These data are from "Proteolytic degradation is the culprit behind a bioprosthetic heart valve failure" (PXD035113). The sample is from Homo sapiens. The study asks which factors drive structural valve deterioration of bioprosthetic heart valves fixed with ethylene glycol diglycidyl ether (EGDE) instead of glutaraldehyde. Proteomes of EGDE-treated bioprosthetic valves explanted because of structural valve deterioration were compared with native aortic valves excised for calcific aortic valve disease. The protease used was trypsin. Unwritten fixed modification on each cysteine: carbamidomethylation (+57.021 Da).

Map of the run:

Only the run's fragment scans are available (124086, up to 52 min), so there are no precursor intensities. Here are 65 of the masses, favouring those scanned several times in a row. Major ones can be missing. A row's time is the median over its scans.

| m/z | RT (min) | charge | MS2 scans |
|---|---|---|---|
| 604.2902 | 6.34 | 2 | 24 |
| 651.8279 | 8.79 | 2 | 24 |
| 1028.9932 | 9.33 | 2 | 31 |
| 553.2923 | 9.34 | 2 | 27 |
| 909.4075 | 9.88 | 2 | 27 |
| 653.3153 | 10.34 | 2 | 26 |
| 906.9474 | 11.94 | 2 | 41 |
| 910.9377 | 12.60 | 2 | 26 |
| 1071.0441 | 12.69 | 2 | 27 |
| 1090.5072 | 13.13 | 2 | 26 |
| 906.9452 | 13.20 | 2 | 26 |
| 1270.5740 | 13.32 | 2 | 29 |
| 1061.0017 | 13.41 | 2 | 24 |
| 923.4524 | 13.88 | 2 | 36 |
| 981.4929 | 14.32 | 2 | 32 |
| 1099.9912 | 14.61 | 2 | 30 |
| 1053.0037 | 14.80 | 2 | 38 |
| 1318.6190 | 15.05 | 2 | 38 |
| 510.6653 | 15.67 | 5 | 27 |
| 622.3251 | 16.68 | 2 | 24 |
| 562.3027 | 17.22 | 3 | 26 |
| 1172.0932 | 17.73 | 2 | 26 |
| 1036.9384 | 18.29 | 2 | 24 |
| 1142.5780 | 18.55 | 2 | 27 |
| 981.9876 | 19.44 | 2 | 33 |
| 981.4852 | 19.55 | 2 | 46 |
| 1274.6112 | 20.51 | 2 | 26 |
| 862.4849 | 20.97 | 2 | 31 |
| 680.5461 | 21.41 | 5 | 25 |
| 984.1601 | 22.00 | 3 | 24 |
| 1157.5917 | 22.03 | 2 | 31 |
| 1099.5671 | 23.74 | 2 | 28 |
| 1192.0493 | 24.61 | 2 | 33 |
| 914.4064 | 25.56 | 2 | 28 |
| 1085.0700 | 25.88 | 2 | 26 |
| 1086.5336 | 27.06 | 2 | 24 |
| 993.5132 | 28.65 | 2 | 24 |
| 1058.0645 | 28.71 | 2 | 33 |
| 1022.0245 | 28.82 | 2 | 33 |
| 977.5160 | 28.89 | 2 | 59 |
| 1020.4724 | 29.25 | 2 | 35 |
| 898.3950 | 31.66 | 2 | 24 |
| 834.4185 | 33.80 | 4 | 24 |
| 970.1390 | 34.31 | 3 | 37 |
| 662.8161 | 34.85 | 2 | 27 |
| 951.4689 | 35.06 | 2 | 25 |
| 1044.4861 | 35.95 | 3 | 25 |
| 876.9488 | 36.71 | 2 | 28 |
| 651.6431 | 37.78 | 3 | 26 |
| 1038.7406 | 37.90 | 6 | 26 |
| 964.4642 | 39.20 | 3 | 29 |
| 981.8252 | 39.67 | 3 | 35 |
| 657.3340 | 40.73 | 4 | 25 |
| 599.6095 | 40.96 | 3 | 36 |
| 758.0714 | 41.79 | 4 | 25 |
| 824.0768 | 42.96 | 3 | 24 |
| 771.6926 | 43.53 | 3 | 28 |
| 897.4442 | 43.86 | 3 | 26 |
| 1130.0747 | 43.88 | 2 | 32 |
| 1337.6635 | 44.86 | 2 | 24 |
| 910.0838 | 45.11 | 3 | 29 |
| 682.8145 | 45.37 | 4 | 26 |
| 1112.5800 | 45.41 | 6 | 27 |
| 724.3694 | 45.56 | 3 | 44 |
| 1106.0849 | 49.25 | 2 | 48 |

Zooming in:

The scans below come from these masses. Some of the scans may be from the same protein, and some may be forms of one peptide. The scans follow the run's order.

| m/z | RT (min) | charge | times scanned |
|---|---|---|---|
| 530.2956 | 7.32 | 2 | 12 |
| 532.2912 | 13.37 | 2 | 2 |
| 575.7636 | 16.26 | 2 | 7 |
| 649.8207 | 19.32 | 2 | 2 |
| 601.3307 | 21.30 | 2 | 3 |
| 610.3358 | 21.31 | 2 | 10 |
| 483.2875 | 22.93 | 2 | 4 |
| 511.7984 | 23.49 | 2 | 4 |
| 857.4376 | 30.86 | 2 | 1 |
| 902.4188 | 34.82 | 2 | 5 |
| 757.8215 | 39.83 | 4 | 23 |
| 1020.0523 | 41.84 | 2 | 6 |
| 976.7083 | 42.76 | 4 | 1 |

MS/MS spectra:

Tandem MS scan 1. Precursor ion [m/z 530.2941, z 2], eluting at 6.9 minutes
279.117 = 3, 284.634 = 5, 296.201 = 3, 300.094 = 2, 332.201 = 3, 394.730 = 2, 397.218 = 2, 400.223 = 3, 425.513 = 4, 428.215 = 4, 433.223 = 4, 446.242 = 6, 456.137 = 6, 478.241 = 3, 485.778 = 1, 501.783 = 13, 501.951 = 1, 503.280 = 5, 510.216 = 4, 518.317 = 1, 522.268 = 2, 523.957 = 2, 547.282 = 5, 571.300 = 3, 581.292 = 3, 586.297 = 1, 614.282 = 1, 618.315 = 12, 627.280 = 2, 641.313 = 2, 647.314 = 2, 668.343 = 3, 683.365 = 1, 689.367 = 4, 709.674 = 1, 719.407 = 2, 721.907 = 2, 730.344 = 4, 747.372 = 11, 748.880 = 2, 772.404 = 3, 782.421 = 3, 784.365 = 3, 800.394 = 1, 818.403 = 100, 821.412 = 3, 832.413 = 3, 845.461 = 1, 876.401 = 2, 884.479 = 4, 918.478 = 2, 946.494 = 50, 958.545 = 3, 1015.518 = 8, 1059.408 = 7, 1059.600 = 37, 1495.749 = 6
Fragment assignments: 446.242 is y4, 547.282 is y5, 618.315 is y6, 747.372 is y7, 818.403 is y8, 946.494 is y9, 730.344 is y7-NH3, 800.394 is y8-H2O, 296.201 is b3-NH3
Ranked matches: {"LKAEATEAAR": "almost certain"}
Source protein: Plectin (PLEC, Q15149)

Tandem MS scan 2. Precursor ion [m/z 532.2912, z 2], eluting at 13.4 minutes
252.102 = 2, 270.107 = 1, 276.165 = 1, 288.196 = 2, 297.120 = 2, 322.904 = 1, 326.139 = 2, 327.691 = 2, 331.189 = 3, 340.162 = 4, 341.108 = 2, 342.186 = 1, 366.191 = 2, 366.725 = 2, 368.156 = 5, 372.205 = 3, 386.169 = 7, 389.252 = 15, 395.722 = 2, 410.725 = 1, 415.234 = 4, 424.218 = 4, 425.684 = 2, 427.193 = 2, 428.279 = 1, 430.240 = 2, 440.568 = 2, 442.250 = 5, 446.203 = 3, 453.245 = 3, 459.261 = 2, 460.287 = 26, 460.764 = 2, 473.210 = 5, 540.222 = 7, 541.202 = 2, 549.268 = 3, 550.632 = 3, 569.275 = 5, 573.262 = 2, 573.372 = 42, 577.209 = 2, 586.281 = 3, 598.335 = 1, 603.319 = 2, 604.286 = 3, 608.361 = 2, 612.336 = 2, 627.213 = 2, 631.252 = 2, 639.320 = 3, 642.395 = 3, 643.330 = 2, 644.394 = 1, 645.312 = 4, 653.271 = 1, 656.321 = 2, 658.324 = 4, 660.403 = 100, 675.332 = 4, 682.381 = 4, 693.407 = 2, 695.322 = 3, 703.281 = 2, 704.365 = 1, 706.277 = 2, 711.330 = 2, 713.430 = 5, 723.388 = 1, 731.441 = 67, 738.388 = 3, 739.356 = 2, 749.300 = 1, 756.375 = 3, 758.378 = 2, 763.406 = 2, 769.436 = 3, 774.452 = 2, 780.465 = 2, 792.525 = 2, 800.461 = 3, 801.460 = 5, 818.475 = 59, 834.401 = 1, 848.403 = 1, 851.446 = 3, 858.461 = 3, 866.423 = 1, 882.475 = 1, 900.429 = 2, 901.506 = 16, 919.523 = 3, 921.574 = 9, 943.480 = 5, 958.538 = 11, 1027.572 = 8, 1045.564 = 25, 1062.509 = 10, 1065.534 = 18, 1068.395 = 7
Fragment assignments: 460.287 is y5, 573.372 is y6, 660.403 is y7, 731.441 is y8, 818.475 is y9, 919.523 is y10, 642.395 is y7-H2O, 713.430 is y8-H2O, 800.461 is y9-H2O, 901.506 is y10-H2O, 958.538 is y11-H2O, 386.169 is b5-H2O, 473.210 is b6-H2O
Ranked matches: {"SGTSASLAISGL": "highly likely"}
Source protein: Immunoglobulin lambda variable 1-47 (IGLV1-47, P01700) (or a close relative)

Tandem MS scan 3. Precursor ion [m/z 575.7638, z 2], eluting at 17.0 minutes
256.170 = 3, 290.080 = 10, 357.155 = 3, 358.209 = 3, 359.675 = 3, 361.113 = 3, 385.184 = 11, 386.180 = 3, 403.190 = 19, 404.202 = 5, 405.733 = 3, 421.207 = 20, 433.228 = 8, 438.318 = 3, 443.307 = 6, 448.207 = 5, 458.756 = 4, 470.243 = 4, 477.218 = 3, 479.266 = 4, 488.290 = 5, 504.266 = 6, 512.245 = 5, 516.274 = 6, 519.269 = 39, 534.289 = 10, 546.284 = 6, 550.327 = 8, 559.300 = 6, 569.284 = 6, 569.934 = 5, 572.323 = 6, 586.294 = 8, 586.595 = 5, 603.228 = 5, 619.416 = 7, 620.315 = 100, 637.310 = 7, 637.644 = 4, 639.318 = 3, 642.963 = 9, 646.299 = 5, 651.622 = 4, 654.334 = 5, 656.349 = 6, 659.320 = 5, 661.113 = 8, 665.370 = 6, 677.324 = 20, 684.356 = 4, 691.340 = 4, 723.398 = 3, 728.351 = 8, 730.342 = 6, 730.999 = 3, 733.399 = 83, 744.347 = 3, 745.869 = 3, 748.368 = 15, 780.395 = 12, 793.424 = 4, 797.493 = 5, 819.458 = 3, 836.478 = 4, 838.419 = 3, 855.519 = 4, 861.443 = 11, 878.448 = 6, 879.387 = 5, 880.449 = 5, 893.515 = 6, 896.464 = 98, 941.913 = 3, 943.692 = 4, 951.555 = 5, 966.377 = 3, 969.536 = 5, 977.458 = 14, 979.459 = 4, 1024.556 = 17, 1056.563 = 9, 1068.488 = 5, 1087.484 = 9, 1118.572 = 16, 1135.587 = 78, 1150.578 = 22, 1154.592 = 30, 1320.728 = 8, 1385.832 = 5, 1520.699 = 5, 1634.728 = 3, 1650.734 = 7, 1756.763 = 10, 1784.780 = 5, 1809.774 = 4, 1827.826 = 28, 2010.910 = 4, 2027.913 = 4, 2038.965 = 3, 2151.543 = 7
Fragment assignments: 677.324 is y6, 748.368 is y7, 861.443 is y8, 290.080 is b2, 659.320 is y6-H2O, 730.342 is y7-H2O
Ranked matches: {"CEIAGWGETK": "highly likely"}
Source protein: Hepatocyte growth factor-like protein (MST1, P26927) (or a close relative)

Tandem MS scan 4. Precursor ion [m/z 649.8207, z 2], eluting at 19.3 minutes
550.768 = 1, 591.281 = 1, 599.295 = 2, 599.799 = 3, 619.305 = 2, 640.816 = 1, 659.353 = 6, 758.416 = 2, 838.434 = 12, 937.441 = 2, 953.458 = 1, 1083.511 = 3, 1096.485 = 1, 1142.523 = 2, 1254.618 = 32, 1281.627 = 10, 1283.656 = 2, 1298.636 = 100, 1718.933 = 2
Fragment assignments: 838.434 is y6, 953.458 is y7, 550.768 is y8++, 599.295 is y9++, 1083.511 is y8-NH3, 640.816 is p-H2O++, 1298.636 is p
Ranked matches: {"TPFDYCALRR": "highly likely"}
Source protein: Hepatocyte growth factor-like protein (MST1, P26927) (or a close relative)

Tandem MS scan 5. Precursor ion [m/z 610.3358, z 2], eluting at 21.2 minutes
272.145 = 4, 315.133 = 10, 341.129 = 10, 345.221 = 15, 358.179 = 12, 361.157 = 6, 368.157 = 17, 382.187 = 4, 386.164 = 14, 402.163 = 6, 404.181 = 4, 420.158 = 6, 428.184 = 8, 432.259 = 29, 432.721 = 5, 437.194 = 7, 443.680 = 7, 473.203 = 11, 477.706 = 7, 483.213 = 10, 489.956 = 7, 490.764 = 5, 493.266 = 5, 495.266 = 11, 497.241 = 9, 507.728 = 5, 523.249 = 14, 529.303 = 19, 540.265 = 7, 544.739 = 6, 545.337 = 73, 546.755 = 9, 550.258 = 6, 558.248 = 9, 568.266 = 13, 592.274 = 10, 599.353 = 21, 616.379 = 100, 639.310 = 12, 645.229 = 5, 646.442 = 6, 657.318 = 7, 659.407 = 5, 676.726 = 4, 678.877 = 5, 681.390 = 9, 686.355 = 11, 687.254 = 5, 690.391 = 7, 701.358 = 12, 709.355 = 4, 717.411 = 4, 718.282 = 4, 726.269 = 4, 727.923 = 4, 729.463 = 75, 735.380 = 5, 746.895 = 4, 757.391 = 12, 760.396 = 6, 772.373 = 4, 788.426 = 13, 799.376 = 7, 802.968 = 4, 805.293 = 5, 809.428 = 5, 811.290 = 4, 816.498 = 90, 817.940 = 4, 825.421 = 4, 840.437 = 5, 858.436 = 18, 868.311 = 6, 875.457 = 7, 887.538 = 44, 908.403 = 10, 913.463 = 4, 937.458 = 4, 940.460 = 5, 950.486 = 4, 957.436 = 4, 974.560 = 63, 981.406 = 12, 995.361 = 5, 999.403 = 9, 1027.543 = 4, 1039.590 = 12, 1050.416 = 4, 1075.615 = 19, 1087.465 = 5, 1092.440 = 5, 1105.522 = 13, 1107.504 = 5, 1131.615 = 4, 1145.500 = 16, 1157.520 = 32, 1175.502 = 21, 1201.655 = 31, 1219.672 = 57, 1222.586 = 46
Against scan 2, the neutral mass is about 156.09 Da heavier. Shifted by that mass: scan 2's y5 to 616.379 (y6 here), y6 to 729.463 (y7 here), y7 to 816.498 (y8 here), y8 to 887.538 (y9 here), y9 to 974.560 (y10 here).
Fragment assignments: 345.221 is y3, 432.259 is y4, 545.337 is y5, 616.379 is y6, 729.463 is y7, 816.498 is y8, 887.538 is y9, 974.560 is y10, 1075.615 is y11, 404.181 is b5, 788.426 is b9, 875.457 is b10, 599.353 is y6-NH3, 529.303 is y11-H2O++, 315.133 is b4-H2O, 386.164 is b5-H2O, 473.203 is b6-H2O, 657.318 is b8-H2O, 1027.543 is b12-H2O, 1219.672 is p
Ranked matches: {"SGTSASLAISGLR": "almost certain"}
Source protein: Immunoglobulin lambda variable 1-47 (IGLV1-47, P01700)

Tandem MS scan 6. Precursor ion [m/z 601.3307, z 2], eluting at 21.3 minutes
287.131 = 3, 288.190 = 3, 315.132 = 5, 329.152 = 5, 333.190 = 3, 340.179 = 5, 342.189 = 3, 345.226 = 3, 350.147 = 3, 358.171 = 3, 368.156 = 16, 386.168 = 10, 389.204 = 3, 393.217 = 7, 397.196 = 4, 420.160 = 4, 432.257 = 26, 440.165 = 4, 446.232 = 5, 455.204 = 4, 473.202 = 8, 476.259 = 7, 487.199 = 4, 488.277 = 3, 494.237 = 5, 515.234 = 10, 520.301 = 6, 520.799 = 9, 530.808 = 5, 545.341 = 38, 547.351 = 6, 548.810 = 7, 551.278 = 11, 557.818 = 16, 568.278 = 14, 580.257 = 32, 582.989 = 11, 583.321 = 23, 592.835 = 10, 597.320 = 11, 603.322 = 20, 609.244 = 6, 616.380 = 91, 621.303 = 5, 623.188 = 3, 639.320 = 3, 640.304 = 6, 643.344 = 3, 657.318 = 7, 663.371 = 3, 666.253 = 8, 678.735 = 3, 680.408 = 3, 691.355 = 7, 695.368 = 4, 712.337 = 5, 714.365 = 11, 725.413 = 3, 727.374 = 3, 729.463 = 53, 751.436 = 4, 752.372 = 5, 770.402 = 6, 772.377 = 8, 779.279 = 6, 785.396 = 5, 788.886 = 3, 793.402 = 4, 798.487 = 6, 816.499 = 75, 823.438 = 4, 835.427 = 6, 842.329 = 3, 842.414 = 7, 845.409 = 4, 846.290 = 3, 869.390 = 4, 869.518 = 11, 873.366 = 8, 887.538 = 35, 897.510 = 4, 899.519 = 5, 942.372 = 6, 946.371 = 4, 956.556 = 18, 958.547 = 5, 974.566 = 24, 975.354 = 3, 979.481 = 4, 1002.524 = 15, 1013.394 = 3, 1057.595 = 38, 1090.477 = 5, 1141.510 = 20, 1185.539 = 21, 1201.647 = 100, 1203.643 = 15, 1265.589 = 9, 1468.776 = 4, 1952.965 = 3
Compared with scan 5, this peptide measures about 18.01 Da lighter. Shared peaks include that scan's y3, y4, y5, y6, y7, y8, y9 and y10. Moved by the same mass: scan 5's b5 to 386.168, b9 to 770.402, y11 to 1057.595.
Fragment assignments: 345.226 is y3, 432.257 is y4, 545.341 is y5, 616.380 is y6, 729.463 is y7, 816.499 is y8, 887.538 is y9, 974.566 is y10, 1057.595 is y11, 557.818 is y12++, 315.132 is b4, 386.168 is b5, 473.202 is b6, 657.318 is b8, 770.402 is b9, 798.487 is y8-H2O, 869.518 is y9-H2O, 956.556 is y10-H2O, 520.301 is y11-H2O++, 520.799 is y11-NH3++, 548.810 is y12-H2O++, 368.156 is b5-H2O, 568.278 is b7-H2O, 639.320 is b8-H2O, 358.171 is a5
Ranked matches: {"SGT[Dehydrated]SASLAISGLR": "more likely than not", "SGTS[Dehydrated]ASLAISGLR": "less likely"}
Source protein: Immunoglobulin lambda variable 1-47 (IGLV1-47, P01700)

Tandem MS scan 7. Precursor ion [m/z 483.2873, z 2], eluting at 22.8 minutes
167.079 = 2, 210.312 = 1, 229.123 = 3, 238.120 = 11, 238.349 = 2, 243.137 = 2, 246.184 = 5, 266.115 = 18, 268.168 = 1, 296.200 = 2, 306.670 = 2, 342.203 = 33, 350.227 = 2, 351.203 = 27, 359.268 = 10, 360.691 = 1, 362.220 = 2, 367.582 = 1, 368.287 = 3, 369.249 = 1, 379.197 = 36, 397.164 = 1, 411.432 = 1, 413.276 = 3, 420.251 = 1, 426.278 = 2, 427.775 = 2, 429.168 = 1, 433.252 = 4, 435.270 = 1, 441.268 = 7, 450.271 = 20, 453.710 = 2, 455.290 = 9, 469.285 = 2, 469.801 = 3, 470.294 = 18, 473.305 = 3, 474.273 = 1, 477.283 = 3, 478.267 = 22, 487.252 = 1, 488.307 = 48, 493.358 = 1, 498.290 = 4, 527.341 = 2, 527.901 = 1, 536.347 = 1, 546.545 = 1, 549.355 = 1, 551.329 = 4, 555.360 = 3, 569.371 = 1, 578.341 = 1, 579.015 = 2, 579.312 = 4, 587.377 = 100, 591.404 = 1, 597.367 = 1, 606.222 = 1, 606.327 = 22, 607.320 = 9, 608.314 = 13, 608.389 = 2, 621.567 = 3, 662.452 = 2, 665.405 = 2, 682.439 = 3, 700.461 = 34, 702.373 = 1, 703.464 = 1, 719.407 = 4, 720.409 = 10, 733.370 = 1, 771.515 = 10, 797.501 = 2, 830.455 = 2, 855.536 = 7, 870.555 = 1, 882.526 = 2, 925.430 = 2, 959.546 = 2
Fragment assignments: 246.184 is y2, 359.268 is y3, 488.307 is y4, 478.267 is b5, 607.320 is b6, 720.409 is b7, 470.294 is y4-H2O, 702.373 is b7-H2O, 450.271 is a5, 474.273 is p-H2O++
Ranked matches: {"VPPSPELVK": "more likely than not"}
Source protein: Symplekin (SYMPK, Q92797), if the peptide is right

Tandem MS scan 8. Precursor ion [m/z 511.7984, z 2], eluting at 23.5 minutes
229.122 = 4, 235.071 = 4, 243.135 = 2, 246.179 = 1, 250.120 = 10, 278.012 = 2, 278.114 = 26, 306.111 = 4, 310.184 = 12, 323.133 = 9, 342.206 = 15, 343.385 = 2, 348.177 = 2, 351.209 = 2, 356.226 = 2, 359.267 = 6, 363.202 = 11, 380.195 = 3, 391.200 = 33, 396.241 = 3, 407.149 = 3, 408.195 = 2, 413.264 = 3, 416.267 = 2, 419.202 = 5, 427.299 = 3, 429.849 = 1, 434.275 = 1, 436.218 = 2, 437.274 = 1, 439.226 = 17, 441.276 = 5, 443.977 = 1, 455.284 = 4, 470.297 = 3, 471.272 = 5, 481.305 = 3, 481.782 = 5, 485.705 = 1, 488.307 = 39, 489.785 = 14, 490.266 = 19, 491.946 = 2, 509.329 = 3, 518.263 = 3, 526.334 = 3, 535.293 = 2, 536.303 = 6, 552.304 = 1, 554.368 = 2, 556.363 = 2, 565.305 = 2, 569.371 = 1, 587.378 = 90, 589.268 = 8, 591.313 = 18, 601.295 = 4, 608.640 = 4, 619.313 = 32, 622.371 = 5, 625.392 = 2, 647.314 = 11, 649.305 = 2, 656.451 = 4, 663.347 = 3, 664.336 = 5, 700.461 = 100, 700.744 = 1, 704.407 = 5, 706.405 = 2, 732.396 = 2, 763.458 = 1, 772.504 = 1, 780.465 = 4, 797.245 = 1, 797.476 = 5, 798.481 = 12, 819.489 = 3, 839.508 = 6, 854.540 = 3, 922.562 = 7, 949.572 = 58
Fragment assignments: none made
Ranked matches: no reliable match

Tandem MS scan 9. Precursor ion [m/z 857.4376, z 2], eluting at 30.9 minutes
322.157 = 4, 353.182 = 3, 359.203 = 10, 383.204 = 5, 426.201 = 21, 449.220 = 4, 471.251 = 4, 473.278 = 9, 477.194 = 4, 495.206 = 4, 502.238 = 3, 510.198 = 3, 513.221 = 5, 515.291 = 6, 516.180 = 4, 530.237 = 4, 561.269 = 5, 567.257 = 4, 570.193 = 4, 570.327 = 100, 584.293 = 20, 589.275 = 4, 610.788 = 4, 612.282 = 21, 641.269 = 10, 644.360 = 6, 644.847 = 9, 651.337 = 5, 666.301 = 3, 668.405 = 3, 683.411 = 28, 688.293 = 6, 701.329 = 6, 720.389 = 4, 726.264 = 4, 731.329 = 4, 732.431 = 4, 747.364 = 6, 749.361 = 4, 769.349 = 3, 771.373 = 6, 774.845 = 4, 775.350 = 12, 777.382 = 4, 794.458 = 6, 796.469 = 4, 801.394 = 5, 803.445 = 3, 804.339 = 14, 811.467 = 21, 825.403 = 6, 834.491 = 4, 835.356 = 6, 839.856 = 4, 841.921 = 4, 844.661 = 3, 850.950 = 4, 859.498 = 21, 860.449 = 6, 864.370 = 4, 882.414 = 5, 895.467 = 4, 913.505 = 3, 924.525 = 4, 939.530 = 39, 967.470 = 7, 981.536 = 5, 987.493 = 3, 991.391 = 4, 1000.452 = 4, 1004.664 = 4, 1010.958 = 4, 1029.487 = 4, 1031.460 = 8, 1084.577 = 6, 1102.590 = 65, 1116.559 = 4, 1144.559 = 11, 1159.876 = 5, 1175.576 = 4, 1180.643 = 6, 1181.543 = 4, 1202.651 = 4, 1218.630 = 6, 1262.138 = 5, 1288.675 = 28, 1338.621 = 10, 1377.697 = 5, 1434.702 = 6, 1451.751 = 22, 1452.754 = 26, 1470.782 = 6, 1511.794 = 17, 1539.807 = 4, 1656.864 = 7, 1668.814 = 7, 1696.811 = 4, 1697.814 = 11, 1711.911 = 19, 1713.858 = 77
Fragment assignments: 473.278 is y5, 570.327 is y6, 683.411 is y7, 811.467 is y8, 939.530 is y9, 1102.590 is y10, 1288.675 is y11, 644.847 is y11++, 1451.751 is y12, 426.201 is b3, 612.282 is b4, 775.350 is b5, 1031.460 is b7, 1144.559 is b8, 1084.577 is y10-H2O, 1434.702 is y12-NH3, 584.293 is a4, 1116.559 is a8, 449.220 is int VYW, 1452.754 is y12 M+1
Ranked matches: {"YVYWYQQLPGTAPK": "almost certain"}
Source protein: Immunoglobulin lambda variable 1-47 (IGLV1-47, P01700)

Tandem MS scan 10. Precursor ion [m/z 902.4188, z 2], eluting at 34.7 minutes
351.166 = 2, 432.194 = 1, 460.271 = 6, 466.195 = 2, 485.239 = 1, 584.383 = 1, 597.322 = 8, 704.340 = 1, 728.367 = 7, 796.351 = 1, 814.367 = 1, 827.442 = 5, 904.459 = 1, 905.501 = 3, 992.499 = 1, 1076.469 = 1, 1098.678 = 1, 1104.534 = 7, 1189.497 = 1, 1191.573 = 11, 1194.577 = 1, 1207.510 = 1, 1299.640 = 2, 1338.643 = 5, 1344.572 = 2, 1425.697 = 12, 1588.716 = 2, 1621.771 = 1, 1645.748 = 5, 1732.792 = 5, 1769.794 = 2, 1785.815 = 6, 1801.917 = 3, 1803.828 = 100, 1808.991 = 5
Fragment assignments: 460.271 is y3, 597.322 is y4, 728.367 is y5, 1732.792 is y15, 1076.469 is b11, 1207.510 is b12, 1344.572 is b13, 1189.497 is b12-H2O, 1803.828 is p
Ranked matches: {"AASGFTFSSYGMHWVR": "more likely than not"}
Source protein: Immunoglobulin heavy variable 3-30-5 (IGHV3-30-5, P0DP03) (or a close relative), if the peptide is right

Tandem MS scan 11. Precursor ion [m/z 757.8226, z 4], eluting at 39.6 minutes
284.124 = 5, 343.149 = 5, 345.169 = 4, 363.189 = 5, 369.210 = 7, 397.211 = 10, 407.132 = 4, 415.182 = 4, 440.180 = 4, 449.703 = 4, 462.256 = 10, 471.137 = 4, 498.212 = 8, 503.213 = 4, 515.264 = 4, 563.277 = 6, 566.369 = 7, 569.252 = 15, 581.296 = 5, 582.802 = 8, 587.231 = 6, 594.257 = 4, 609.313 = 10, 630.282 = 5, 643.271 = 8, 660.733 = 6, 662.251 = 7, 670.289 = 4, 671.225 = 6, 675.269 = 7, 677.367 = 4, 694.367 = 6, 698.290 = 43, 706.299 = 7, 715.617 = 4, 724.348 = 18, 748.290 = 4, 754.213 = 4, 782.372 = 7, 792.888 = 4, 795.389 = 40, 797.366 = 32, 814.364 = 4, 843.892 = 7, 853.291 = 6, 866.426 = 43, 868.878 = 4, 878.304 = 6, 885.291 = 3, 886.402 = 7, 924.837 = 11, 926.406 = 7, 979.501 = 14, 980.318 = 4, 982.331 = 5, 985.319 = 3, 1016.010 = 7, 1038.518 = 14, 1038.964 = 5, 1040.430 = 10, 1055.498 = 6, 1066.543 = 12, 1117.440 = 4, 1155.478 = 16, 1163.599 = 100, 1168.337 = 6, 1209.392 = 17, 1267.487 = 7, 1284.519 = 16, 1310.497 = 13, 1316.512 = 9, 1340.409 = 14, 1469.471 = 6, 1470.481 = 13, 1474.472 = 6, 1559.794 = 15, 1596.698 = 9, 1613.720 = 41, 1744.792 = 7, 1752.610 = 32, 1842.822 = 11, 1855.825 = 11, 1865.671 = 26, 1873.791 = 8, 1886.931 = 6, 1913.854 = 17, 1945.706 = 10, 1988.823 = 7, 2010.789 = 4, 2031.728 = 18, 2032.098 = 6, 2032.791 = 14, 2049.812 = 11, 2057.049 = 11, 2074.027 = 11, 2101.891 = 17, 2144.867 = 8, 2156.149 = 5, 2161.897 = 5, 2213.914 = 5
Fragment assignments: 724.348 is y5, 594.257 is y9++, 1744.792 is y13, 1284.519 is b10, 1988.823 is b15, 2144.867 is b17
Ranked matches: {"YYWEVHM[Oxidation]GDSWNWAFGVCNNYWK": "about even"}
Source protein: Tripartite motif-containing protein 51 (TRIM51, Q9BSJ1), if the peptide is right

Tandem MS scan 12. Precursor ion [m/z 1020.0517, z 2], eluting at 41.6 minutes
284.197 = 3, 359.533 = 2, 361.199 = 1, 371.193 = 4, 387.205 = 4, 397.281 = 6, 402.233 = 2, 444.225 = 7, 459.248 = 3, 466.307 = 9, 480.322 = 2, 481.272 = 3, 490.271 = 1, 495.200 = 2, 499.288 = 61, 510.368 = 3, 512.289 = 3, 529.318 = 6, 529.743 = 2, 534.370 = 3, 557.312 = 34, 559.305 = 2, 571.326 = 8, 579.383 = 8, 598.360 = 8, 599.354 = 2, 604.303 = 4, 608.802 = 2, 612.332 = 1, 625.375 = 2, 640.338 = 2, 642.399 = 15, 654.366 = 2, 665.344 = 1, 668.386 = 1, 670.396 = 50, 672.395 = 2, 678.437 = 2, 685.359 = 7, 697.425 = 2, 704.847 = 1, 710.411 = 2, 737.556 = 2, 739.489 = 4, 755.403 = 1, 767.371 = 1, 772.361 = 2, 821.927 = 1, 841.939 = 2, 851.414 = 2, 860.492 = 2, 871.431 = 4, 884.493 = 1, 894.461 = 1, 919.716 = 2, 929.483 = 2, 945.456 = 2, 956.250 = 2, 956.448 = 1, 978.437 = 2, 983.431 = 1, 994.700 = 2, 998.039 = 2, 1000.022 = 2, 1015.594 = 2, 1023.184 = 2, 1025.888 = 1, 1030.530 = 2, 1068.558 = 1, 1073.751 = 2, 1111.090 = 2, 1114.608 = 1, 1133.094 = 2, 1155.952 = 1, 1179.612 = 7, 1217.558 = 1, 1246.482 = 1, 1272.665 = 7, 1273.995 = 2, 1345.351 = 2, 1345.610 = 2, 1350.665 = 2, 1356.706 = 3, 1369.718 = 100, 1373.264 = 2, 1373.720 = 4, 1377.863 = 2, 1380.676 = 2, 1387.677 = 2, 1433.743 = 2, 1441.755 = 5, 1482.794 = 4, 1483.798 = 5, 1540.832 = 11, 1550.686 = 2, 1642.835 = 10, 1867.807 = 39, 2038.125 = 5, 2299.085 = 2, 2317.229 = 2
Fragment assignments: 402.233 is y4, 499.288 is y5, 598.360 is y6, 697.425 is y7, 860.492 is y8, 1272.665 is y11, 1369.718 is y12, 685.359 is y12++, 1482.794 is y13, 1642.835 is y14, 821.927 is y14++, 284.197 is b3, 397.281 is b4, 557.312 is b5, 670.396 is b6, 1179.612 is b10, 1441.755 is b12, 1540.832 is b13, 481.272 is y5-H2O, 529.318 is a5, 642.399 is a6, 387.205 is int LIC, 1483.798 is y13 M+1
Ranked matches: {"VALICLPPEWYVVPPGTK": "almost certain"}
Source protein: Hepatocyte growth factor-like protein (MST1, P26927) (or a close relative)

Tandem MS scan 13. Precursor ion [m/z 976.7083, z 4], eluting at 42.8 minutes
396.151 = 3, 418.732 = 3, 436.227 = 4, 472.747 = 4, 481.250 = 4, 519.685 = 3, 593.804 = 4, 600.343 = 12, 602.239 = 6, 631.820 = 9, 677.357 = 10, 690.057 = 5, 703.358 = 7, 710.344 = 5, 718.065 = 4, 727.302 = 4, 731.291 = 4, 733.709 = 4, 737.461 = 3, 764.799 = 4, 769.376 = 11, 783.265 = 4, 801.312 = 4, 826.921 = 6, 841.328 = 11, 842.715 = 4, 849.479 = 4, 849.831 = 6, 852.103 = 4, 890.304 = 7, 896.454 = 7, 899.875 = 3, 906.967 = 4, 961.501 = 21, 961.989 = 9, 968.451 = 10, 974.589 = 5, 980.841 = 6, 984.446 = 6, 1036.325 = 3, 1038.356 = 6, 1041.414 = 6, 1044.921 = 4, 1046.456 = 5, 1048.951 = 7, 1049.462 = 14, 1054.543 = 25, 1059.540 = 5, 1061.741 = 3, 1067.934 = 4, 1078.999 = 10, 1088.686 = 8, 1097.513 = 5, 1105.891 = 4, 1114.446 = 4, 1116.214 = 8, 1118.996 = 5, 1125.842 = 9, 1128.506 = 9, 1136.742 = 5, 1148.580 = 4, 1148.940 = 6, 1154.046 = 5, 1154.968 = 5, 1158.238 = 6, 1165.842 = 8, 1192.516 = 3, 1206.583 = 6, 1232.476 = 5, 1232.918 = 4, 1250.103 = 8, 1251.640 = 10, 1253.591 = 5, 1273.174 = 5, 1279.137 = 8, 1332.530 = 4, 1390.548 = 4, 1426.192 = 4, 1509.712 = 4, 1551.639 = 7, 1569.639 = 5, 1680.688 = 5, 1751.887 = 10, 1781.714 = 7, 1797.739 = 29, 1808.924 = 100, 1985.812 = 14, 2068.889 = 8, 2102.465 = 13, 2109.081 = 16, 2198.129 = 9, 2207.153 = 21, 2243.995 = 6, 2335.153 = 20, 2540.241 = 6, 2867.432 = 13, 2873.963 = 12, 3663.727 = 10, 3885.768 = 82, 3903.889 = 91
Fragment assignments: 600.343 is y5, 1148.580 is y10, 631.820 is y11++, 769.376 is y13++, 1751.887 is y15, 1808.924 is y16, 961.501 is y17++, 1054.543 is y18++, 703.358 is y18+++, 2207.153 is y19, 1250.103 is y21++, 2867.432 is y25, 890.304 is b7, 896.454 is y16-NH3++, 1067.934 is b18-H2O++
Ranked matches: {"[Gln->pyro-Glu]-QCFSSCHM[Oxidation]PLTGYEVWLGTLFQNPQHGEPSLQR": "highly likely"}
Source protein: Hepatocyte growth factor-like protein (MST1, P26927)

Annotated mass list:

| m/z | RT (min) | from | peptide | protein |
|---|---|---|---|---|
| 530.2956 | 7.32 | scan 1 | LKAEATEAAR | PLEC |
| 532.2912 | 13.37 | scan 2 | SGTSASLAISGL | IGLV1-47 (or a close relative) |
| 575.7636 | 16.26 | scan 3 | CEIAGWGETK | MST1 (or a close relative) |
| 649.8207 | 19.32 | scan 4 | TPFDYCALRR | MST1 (or a close relative) |
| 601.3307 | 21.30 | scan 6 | SGT[Dehydrated]SASLAISGLR (site uncertain) | IGLV1-47 |
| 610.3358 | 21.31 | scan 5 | SGTSASLAISGLR | IGLV1-47 |
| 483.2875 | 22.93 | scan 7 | VPPSPELVK (uncertain) | SYMPK, if the peptide is right |
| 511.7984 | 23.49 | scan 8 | not assigned | - |
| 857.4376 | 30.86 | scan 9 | YVYWYQQLPGTAPK | IGLV1-47 |
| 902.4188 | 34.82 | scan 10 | AASGFTFSSYGMHWVR (uncertain) | IGHV3-30-5 (or a close relative), if the peptide is right |
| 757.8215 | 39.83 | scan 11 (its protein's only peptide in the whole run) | YYWEVHM[Oxidation]GDSWNWAFGVCNNYWK (uncertain) | TRIM51, if the peptide is right (rests on one peptide) |
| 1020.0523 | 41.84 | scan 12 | VALICLPPEWYVVPPGTK | MST1 (or a close relative) |
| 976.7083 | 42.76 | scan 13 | [Gln->pyro-Glu]-QCFSSCHM[Oxidation]PLTGYEVWLGTLFQNPQHGEPSLQR | MST1 |

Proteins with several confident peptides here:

- Scans 2, 5, 6 and 9: 3 peptides of Immunoglobulin lambda variable 1-47 (IGLV1-47, P01700). These scans cover residues 52-65 and 87-99 of its 117 residues. 1 of the peptides could also come from a close relative.
- Scans 3, 4, 12 and 13: 4 peptides of Hepatocyte growth factor-like protein (MST1, P26927). These scans cover residues 438-447, 522-554 and 584-611 of its 711 residues. 3 of the peptides could also come from a close relative.